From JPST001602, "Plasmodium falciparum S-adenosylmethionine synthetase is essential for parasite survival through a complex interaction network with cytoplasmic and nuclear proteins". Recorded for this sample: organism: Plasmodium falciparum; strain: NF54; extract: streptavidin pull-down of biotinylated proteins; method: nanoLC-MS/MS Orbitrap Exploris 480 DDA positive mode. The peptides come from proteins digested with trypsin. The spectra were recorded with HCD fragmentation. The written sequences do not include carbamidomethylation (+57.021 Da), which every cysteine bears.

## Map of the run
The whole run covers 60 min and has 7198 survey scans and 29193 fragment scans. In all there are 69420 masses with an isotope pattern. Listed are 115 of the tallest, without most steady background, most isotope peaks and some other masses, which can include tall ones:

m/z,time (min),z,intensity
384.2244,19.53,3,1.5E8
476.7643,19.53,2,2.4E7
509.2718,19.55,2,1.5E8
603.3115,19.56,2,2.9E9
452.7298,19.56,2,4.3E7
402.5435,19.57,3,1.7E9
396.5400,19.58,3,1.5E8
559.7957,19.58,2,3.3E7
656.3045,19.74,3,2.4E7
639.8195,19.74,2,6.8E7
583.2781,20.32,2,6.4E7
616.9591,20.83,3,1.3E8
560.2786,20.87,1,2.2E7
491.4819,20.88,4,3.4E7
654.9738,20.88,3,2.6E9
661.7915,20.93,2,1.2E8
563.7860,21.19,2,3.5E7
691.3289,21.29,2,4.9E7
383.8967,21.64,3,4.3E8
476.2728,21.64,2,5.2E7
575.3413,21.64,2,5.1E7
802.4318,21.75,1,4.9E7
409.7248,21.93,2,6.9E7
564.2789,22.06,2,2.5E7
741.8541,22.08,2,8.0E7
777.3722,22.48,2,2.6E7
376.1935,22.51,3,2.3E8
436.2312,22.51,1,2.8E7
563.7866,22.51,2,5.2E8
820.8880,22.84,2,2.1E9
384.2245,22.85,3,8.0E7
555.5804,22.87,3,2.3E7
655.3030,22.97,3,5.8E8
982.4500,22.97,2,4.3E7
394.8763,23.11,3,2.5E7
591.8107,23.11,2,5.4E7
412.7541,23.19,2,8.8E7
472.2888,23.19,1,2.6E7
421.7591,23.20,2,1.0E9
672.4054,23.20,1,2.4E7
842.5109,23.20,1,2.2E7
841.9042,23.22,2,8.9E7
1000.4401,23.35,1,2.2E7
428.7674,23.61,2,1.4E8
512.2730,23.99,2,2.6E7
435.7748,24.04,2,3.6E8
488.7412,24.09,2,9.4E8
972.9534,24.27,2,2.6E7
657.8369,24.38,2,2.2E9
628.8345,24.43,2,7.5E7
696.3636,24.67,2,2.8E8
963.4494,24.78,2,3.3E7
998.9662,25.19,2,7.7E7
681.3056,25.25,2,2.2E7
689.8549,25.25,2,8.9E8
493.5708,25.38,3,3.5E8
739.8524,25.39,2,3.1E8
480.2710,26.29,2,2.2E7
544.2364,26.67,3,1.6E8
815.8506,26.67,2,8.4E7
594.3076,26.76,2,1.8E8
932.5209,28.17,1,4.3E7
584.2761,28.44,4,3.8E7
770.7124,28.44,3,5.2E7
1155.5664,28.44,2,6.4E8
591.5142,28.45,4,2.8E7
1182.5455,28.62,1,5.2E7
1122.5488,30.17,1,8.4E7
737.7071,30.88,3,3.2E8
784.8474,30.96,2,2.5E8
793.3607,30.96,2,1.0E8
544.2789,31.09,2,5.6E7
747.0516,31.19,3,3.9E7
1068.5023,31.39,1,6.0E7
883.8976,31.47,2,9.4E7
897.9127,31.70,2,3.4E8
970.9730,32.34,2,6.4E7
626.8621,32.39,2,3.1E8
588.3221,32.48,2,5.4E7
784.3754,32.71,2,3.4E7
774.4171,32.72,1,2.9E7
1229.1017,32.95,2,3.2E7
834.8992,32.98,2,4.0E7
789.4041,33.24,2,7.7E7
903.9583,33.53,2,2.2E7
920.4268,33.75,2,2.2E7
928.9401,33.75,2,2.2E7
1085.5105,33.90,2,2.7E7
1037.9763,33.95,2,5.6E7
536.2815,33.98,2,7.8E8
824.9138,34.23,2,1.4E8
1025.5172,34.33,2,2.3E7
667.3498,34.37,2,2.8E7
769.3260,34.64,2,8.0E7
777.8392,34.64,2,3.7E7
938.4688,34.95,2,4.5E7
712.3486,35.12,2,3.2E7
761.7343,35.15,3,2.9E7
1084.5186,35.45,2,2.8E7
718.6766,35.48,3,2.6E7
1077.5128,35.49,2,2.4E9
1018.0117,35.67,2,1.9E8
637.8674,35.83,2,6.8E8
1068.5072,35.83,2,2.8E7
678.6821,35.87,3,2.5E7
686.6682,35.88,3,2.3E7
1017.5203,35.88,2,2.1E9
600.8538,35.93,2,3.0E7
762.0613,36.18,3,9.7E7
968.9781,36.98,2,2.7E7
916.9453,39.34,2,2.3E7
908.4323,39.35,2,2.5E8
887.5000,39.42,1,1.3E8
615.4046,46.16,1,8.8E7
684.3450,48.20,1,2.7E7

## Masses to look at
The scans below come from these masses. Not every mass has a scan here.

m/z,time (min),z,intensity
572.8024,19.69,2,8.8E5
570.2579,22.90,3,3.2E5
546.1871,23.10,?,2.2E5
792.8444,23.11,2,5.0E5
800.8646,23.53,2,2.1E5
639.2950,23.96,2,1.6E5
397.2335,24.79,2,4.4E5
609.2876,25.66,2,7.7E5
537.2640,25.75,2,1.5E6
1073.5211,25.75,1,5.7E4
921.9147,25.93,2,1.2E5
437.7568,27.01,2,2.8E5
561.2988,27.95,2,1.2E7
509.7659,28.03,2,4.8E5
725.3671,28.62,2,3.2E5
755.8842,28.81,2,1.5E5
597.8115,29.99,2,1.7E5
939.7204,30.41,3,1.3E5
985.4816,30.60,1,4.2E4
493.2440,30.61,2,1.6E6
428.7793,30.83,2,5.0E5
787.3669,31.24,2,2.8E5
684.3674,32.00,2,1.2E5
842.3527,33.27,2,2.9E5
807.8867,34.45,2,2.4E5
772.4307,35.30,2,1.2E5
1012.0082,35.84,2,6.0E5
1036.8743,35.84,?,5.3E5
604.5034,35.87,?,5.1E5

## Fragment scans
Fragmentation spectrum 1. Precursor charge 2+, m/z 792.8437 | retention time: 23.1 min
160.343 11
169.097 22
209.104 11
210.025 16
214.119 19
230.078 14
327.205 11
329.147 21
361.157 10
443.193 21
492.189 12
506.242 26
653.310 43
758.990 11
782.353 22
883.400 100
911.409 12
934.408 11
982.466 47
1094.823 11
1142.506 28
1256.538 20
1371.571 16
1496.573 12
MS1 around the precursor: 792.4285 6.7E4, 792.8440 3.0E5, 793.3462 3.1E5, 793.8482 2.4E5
Proposed sequence: VNDNCVTEFNNMK
ID confidence: 0.99
Assignments: 214.119 b2 | 230.078 internal-ND | 329.147 b3 | 361.157 internal-CVT | 443.193 b4 | 506.242 y4 | 653.310 y5 | 782.353 y6 | 883.400 y7 | 982.466 y8 | 1142.506 y9 | 1256.538 y10 | 1371.571 y11

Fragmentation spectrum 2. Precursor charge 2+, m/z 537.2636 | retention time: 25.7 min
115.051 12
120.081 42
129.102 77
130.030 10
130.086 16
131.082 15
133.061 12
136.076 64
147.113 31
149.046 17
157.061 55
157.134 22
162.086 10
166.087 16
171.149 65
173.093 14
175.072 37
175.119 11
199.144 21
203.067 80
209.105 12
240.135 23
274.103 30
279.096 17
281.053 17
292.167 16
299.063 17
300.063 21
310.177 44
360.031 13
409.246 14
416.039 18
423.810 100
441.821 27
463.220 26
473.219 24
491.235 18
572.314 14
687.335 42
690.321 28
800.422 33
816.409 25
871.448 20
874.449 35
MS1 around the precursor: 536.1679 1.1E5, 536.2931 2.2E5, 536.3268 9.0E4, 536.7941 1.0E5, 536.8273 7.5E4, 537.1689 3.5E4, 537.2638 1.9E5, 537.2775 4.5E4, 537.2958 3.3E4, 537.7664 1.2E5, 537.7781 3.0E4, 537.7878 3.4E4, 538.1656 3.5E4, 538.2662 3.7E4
Proposed sequence: SDALDYVYK
ID confidence: 0.99
Assignments: 129.102 y1-H2O | 130.086 y1-NH3 | 136.076 Y immonium | 147.113 y1 | 175.072 a2 | 203.067 b2 | 274.103 b3 | 292.167 y2-H2O | 310.177 y2 | 409.246 y3 | 463.220 internal-ALDY | 572.314 y4 | 687.335 y5 | 800.422 y6 | 871.448 y7

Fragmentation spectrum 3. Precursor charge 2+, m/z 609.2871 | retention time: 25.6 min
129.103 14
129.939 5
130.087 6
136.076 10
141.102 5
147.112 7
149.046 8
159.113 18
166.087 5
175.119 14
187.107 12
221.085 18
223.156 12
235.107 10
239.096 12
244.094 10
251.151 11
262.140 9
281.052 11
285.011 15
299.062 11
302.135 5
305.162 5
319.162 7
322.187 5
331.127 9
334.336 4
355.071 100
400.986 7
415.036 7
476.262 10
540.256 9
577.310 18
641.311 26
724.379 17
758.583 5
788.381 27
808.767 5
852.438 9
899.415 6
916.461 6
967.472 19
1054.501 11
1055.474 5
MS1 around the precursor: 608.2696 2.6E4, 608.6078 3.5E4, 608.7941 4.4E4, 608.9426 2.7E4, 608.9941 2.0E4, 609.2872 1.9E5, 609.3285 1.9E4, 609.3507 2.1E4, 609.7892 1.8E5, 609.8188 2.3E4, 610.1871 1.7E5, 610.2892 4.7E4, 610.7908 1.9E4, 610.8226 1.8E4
Proposed sequence: VSDQFTAM[Oxidation]FR
ID confidence: 0.99
Assignments: 159.113 a2 | 175.119 y1 | 187.107 b2 | 302.135 b3 | 305.162 y2-NH3 | 322.187 y2 | 331.127 internal-SDQ | 476.262 y4-CH4SO | 540.256 y4 | 577.310 y5-CH4SO | 641.311 y5 | 724.379 y6-CH4SO | 788.381 y6 | 852.438 y7-CH4SO | 899.415 y7-NH3 | 967.472 y8-CH4SO | 1054.501 y9-CH4SO

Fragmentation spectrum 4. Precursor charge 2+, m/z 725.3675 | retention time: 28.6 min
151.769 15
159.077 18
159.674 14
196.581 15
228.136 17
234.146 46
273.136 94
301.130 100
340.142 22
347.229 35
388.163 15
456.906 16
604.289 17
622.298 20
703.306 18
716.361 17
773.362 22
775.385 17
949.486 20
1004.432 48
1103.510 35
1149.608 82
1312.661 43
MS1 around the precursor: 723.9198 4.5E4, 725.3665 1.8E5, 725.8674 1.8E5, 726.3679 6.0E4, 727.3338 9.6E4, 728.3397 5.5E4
Proposed sequence: HYSISDVSDVLSK
ID confidence: 0.99
Assignments: 234.146 y2 | 273.136 a2 | 301.130 b2 | 347.229 y3 | 388.163 b3 | 703.306 b6 | 716.361 precursor-H2O^2 | 949.486 y9 | 1004.432 b9 | 1103.510 b10 | 1149.608 y11 | 1312.661 y12

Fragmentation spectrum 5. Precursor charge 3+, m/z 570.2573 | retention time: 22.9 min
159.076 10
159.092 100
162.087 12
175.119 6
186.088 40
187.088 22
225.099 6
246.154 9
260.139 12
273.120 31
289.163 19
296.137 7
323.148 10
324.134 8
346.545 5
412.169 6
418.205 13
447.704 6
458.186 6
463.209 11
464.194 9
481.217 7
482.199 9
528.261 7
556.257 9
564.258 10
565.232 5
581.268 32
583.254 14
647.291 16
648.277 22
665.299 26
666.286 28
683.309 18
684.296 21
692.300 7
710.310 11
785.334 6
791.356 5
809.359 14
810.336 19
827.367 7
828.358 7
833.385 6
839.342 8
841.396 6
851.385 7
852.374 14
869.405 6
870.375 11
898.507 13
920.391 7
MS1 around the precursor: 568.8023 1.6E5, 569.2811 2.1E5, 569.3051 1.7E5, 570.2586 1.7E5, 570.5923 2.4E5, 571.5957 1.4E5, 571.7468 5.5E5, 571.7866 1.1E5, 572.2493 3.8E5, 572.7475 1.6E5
Proposed sequence: GDFHVLSNEEYENR
ID confidence: 0.99
Assignments: 175.119 y1 | 289.163 y2 | 418.205 y3 | 528.261 a5 | 556.257 b5 | 564.258 precursor-H2O^3 | 581.268 y4 | 692.300 y5-H2O | 710.310 y5 | 839.342 y6

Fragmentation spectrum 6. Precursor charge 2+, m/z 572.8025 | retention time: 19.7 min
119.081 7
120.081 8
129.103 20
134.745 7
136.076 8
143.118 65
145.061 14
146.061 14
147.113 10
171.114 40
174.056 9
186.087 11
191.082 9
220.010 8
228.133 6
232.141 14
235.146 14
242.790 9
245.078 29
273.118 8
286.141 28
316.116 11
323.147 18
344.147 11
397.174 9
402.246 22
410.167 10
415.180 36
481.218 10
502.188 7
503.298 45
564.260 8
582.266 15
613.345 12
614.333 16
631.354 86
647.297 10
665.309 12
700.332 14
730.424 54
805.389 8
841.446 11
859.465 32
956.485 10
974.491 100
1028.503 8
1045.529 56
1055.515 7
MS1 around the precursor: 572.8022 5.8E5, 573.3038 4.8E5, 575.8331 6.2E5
Proposed sequence: VADEVQTGLGR
ID confidence: 0.99
Assignments: 143.118 a2 | 171.114 b2 | 228.133 internal-VQ | 232.141 y2 | 245.078 internal-DE | 286.141 b3 | 316.116 internal-ADE | 344.147 internal-DEV | 397.174 b4-H2O | 402.246 y4 | 415.180 b4 | 503.298 y5 | 613.345 y6-H2O | 614.333 y6-NH3 | 631.354 y6 | 730.424 y7 | 841.446 y8-H2O | 859.465 y8 | 956.485 y9-H2O | 974.491 y9 | 1028.503 y10-NH3 | 1045.529 y10

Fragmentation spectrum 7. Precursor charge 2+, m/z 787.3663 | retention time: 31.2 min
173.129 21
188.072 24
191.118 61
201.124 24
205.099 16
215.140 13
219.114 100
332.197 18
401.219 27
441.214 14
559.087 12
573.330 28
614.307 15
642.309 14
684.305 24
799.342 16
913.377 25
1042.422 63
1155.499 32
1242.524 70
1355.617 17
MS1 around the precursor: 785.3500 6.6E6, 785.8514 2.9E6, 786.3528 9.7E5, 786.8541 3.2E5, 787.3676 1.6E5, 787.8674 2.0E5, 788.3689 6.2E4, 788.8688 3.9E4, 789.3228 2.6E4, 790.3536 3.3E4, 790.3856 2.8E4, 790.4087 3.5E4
Proposed sequence: FALSIENDNEYMK
ID confidence: 0.99
Assignments: 173.129 internal-LS-CO | 191.118 a2 | 201.124 internal-LS | 219.114 b2 | 332.197 b3 | 401.219 b4-H2O | 441.214 y3 | 684.305 y5 | 799.342 y6 | 913.377 y7 | 1042.422 y8 | 1155.499 y9 | 1242.524 y10 | 1355.617 y11

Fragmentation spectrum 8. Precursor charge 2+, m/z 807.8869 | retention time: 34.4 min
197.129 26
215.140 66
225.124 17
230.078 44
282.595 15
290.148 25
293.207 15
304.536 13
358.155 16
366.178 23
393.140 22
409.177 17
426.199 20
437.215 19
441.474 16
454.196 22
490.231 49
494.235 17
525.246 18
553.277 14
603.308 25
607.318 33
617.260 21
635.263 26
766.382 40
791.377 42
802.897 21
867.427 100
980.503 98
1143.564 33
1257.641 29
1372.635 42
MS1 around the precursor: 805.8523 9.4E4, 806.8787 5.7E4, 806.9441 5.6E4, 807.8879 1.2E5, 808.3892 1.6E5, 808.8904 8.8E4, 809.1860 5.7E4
Proposed sequence: EIDNYLTYIAERD
ID confidence: 0.99
Assignments: 215.140 a2 | 225.124 b2-H2O | 230.078 internal-DN | 290.148 y2 | 358.155 b3 | 393.140 internal-DNY | 454.196 b4-H2O | 490.231 y4 | 603.308 y5 | 617.260 b5-H2O | 635.263 b5 | 766.382 y6 | 867.427 y7 | 980.503 y8 | 1143.564 y9 | 1372.635 y11

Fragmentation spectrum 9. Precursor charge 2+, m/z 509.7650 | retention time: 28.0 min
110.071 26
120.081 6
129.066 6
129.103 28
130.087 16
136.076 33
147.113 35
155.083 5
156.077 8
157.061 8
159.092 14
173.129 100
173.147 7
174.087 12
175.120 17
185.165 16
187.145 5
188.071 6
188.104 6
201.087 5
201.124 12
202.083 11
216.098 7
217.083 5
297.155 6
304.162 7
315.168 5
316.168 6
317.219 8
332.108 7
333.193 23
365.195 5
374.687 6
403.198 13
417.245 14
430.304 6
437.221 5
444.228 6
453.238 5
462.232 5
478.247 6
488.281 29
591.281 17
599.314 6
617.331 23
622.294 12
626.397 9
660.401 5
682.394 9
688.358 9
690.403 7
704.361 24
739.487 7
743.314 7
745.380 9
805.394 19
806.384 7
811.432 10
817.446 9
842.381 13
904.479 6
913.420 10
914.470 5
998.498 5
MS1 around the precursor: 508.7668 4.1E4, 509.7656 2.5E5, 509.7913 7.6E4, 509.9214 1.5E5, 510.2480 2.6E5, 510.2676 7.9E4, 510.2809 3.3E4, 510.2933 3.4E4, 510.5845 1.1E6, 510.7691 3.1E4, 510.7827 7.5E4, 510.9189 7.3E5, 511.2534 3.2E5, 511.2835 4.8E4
Proposed sequence: NSLIEEWK
ID confidence: 0.99
Assignments: 129.103 y1-H2O | 130.087 y1-NH3 | 147.113 y1 | 159.092 W immonium | 174.087 a2 | 202.083 b2 | 297.155 b3-H2O | 315.168 b3 | 316.168 y2-NH3 | 333.193 y2 | 444.228 y3-H2O | 462.232 y3 | 591.281 y4 | 704.361 y5 | 817.446 y6 | 904.479 y7
Likely co-fragmented peptide: SLTNDWEDHLAVK, charge 3, m/z 509.92; its peaks: 201.124 b2 | 317.219 y3 | 430.304 y4 | 682.394 y6 | 811.432 y7

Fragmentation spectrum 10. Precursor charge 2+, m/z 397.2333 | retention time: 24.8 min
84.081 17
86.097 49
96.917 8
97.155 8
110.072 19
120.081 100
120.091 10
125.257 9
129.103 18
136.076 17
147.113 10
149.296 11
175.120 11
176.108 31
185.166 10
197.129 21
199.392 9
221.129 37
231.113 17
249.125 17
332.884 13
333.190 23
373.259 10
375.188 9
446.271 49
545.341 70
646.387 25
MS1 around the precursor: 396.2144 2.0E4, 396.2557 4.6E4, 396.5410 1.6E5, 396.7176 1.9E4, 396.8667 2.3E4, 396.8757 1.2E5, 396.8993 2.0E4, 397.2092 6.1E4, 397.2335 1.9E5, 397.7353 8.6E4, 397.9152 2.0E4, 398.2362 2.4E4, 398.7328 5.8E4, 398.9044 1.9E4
Proposed sequence: FTVLGTR
ID confidence: 0.99
Assignments: 86.097 L/I immonium | 120.081 F immonium | 175.120 y1 | 221.129 a2 | 231.113 b2-H2O | 249.125 b2 | 333.190 y3 | 446.271 y4 | 545.341 y5 | 646.387 y6

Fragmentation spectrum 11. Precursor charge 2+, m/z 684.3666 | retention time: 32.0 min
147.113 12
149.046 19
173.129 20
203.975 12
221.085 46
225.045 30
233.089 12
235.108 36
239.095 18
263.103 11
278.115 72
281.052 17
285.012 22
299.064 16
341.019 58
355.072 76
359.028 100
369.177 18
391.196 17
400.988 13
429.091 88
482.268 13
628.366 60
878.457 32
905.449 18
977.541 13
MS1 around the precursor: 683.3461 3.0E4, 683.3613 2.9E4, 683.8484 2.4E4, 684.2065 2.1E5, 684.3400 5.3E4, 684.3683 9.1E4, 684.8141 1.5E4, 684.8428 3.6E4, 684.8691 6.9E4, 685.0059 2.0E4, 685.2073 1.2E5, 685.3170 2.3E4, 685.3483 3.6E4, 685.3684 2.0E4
Proposed sequence: YNLVSYPGVDLK
ID confidence: 0.90
Assignments: 147.113 y1 | 278.115 b2 | 369.177 internal-PGVD | 391.196 b3 | 628.366 y6 | 878.457 y8 | 977.541 y9

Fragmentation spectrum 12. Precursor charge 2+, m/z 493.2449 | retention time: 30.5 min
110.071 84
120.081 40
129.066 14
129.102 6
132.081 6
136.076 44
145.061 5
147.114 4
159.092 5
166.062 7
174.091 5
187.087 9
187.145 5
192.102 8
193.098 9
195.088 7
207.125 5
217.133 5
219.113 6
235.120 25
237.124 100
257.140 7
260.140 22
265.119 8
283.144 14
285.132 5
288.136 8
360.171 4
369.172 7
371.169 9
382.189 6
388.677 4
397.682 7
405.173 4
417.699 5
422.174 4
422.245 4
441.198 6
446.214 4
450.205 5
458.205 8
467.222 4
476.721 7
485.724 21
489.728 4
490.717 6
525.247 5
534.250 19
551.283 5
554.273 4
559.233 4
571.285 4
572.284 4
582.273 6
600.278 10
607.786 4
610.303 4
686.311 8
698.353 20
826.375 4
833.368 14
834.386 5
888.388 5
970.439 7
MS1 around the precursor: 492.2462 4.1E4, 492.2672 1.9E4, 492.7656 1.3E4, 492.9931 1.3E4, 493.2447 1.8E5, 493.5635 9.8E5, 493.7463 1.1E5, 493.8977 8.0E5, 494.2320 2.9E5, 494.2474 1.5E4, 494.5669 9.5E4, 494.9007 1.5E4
Proposed sequence: TWFEQFK
ID confidence: 0.95
Assignments: 120.081 F immonium | 129.102 y1-H2O | 147.114 y1 | 159.092 W immonium | 260.140 a2 | 288.136 b2 | 422.245 y3 | 551.283 y4 | 698.353 y5

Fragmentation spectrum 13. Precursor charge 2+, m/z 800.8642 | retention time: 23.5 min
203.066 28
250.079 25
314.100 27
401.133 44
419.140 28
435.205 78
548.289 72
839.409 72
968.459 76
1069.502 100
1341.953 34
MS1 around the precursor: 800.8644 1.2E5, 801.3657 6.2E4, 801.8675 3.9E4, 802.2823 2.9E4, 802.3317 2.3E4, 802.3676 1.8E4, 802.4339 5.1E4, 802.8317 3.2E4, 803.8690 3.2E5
Proposed sequence: ESDSLTEYQLCQK
ID confidence: 0.99
Assignments: 203.066 internal-SD | 314.100 b3-H2O | 401.133 b4-H2O | 419.140 b4 | 435.205 y3 | 548.289 y4 | 839.409 y6 | 968.459 y7 | 1069.502 y8

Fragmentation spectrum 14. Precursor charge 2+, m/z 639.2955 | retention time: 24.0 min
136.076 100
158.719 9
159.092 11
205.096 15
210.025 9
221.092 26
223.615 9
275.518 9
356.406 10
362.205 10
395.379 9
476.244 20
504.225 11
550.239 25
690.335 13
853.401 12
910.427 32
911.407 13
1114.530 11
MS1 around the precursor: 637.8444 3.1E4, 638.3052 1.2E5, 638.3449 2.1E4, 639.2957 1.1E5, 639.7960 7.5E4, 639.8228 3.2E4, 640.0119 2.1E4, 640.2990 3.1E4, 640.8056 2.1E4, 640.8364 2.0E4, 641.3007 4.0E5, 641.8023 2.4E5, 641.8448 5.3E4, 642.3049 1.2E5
Proposed sequence: YGFGYDVNTNK
ID confidence: 0.99
Assignments: 136.076 Y immonium | 205.096 internal-GF | 221.092 b2 | 362.205 y3 | 476.244 y4 | 690.335 y6 | 853.401 y7 | 910.427 y8 | 1114.530 y10

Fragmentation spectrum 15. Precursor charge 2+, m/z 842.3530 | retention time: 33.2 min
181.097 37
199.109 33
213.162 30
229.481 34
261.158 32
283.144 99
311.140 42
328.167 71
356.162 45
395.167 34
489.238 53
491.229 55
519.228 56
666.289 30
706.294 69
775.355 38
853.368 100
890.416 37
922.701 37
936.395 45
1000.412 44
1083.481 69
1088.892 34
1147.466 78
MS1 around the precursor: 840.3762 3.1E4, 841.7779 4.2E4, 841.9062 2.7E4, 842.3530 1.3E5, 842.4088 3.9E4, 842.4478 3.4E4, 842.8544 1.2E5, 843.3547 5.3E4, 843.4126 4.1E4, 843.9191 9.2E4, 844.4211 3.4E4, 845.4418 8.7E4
Proposed sequence: EPFYFM[Oxidation]FGCNNNK
ID confidence: 0.99
Assignments: 199.109 a2 | 261.158 y2 | 283.144 internal-FY-CO | 311.140 internal-FY | 356.162 b3-H2O | 489.238 y4 | 519.228 b4-H2O | 666.289 b5-H2O | 706.294 y6 | 853.368 y7 | 1000.412 y8 | 1147.466 y9

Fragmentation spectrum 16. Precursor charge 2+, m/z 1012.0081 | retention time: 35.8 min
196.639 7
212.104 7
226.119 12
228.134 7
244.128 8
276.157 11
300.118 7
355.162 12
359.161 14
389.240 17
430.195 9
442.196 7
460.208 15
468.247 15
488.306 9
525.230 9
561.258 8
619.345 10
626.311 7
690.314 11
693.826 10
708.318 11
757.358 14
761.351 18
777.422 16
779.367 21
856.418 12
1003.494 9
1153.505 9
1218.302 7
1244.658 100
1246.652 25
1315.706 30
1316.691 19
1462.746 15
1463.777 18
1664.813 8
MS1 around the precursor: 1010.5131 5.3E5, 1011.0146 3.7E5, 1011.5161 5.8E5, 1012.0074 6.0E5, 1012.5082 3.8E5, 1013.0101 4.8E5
Proposed sequence: DKDTTFAPEQISAMVLEK
ID confidence: 0.99
Assignments: 226.119 b2-H2O | 244.128 b2 | 276.157 y2 | 355.162 internal-PEQ | 359.161 b3 | 389.240 y3 | 442.196 b4-H2O | 460.208 b4 | 468.247 internal-PEQI | 488.306 y4 | 561.258 b5 | 619.345 y5 | 690.314 b6-H2O | 693.826 b13-H2O^2 | 708.318 b6 | 761.351 b7-H2O | 777.422 y7 | 779.367 b7 | 1003.494 precursor-NH3^2 | 1244.658 y11 | 1315.706 y12 | 1462.746 y13

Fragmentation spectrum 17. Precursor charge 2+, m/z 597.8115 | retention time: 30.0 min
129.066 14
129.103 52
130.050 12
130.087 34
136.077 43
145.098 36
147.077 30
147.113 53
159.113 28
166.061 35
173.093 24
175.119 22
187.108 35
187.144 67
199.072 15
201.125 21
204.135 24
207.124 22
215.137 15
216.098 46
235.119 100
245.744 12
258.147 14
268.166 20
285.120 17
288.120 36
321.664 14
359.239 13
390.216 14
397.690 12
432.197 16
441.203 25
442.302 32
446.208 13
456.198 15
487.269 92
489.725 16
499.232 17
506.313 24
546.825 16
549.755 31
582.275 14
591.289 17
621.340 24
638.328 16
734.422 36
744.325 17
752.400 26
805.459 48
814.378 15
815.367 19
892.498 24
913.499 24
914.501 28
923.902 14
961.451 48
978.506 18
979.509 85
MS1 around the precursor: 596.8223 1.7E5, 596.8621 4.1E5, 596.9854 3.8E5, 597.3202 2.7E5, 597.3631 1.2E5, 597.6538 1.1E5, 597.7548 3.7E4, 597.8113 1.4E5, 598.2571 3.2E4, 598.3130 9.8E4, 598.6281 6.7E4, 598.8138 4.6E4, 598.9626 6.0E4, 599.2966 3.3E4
Proposed sequence: TNSSALDFIAR
ID confidence: 0.99
Assignments: 175.119 y1 | 199.072 b2-NH3 | 216.098 b2 | 285.120 b3-H2O | 359.239 y3 | 506.313 y4 | 621.340 y5 | 734.422 y6 | 805.459 y7 | 892.498 y8 | 979.509 y9

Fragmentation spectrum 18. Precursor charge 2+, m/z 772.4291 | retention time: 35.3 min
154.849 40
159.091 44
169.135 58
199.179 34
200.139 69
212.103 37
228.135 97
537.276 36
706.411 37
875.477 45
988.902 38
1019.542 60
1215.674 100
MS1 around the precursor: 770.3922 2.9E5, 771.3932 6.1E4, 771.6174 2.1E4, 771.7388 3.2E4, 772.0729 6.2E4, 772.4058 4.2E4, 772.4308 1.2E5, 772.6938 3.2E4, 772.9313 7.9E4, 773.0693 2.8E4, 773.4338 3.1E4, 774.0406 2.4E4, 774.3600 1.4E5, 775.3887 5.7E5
Proposed sequence: NLTPVNAQFIDAIK
ID confidence: 0.90
Assignments: 200.139 a2 | 228.135 b2 | 706.411 y6 | 1019.542 y9 | 1215.674 y11

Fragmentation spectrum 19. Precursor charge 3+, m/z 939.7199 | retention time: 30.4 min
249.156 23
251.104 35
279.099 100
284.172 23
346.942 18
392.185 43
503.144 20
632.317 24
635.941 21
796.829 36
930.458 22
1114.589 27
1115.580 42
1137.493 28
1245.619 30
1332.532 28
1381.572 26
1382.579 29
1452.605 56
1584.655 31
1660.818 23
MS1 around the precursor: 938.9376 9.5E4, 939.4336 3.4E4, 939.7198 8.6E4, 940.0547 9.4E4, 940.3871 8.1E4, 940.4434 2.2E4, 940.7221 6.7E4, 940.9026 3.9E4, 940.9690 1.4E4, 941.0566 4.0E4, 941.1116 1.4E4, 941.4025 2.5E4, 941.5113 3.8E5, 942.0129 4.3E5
Proposed sequence: YDLYGTDENYMADENDEFSNFHK
ID confidence: 0.90
Assignments: 251.104 a2 | 279.099 b2 | 284.172 y2 | 392.185 b3 | 632.317 y5 | 1137.493 y9 | 1381.572 y11 | 1382.579 y11 iso1 | 1452.605 y12

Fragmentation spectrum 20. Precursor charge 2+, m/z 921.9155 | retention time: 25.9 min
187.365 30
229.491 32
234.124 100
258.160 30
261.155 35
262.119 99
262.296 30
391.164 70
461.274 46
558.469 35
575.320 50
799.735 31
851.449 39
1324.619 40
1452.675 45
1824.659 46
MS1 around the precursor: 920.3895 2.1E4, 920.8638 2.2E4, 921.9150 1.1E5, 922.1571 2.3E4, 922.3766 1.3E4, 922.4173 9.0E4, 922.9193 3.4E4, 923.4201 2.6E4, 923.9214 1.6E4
Proposed sequence: NFEQDNEDLYNSINK
ID confidence: 0.99
Assignments: 234.124 a2 | 261.155 y2 | 262.119 b2 | 391.164 b3 | 461.274 y4 | 575.320 y5 | 851.449 y7 | 1324.619 y11 | 1452.675 y12

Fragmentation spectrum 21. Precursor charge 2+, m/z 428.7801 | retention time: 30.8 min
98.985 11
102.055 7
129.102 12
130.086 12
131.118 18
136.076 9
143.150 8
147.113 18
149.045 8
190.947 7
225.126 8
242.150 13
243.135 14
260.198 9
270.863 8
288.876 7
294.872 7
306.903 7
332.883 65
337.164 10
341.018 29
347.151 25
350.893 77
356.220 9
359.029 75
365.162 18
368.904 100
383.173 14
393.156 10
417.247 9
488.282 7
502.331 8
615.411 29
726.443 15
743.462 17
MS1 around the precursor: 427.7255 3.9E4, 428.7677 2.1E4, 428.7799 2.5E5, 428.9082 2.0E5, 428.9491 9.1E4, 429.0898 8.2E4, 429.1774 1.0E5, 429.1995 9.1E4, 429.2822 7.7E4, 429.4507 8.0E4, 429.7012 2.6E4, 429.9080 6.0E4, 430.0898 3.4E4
Proposed sequence: LQLEIIK
ID confidence: 0.85
Assignments: 102.055 E immonium | 129.102 y1-H2O | 130.086 y1-NH3 | 147.113 y1 | 225.126 b2-NH3 | 242.150 b2 | 260.198 y2 | 502.331 y4 | 615.411 y5 | 726.443 y6-NH3 | 743.462 y6

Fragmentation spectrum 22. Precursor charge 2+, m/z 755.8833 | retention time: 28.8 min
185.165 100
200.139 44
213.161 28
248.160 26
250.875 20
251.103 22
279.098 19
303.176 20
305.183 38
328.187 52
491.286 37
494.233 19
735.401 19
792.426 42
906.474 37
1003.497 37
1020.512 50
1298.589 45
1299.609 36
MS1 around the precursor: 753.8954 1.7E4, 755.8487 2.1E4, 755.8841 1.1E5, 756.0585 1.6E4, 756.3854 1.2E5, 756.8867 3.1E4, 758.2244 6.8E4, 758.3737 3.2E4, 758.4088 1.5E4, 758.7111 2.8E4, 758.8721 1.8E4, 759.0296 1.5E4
Proposed sequence: VLDYNNGPFSVGTK
ID confidence: 0.99
Assignments: 185.165 a2 | 213.161 b2 | 248.160 y2 | 251.103 internal-DY-CO | 279.098 internal-DY | 305.183 y3 | 328.187 b3 | 491.286 y5 | 735.401 y7 | 792.426 y8 | 906.474 y9 | 1003.497 y10-NH3 | 1020.512 y10 | 1298.589 y12

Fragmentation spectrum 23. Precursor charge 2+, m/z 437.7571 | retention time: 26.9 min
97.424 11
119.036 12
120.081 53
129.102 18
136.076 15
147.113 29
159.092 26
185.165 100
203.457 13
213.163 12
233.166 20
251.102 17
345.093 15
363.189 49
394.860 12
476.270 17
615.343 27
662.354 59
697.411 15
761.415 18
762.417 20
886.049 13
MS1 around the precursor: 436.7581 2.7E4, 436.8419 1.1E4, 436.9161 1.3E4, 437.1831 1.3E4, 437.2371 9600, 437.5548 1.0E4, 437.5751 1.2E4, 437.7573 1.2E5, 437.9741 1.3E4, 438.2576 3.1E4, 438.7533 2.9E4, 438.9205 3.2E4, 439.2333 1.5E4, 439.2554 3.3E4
Proposed sequence: IVWISEK
ID confidence: 0.99
Assignments: 129.102 y1-H2O | 147.113 y1 | 159.092 W immonium | 185.165 a2 | 213.163 b2 | 363.189 y3 | 476.270 y4 | 662.354 y5 | 761.415 y6

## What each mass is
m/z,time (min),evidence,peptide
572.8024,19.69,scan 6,VADEVQTGLGR
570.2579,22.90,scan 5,GDFHVLSNEEYENR
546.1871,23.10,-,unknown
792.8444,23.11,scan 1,VNDNCVTEFNNMK
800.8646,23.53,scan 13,ESDSLTEYQLCQK
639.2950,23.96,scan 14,YGFGYDVNTNK
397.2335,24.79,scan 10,FTVLGTR
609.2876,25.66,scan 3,VSDQFTAM[Oxidation]FR
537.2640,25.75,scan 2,SDALDYVYK
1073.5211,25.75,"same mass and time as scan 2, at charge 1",SDALDYVYK
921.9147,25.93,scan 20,NFEQDNEDLYNSINK
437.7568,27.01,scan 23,IVWISEK
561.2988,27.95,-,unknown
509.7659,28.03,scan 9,NSLIEEWK
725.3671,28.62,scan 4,HYSISDVSDVLSK
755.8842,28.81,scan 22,VLDYNNGPFSVGTK
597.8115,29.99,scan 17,TNSSALDFIAR
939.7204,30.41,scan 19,YDLYGTDENYMADENDEFSNFHK
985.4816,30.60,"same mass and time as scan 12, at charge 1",TWFEQFK
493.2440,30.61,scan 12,TWFEQFK
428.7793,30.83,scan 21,LQLEIIK
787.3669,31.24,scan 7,FALSIENDNEYMK
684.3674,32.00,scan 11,YNLVSYPGVDLK
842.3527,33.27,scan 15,EPFYFM[Oxidation]FGCNNNK
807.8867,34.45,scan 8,EIDNYLTYIAERD
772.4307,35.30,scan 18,NLTPVNAQFIDAIK
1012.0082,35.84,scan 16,DKDTTFAPEQISAMVLEK
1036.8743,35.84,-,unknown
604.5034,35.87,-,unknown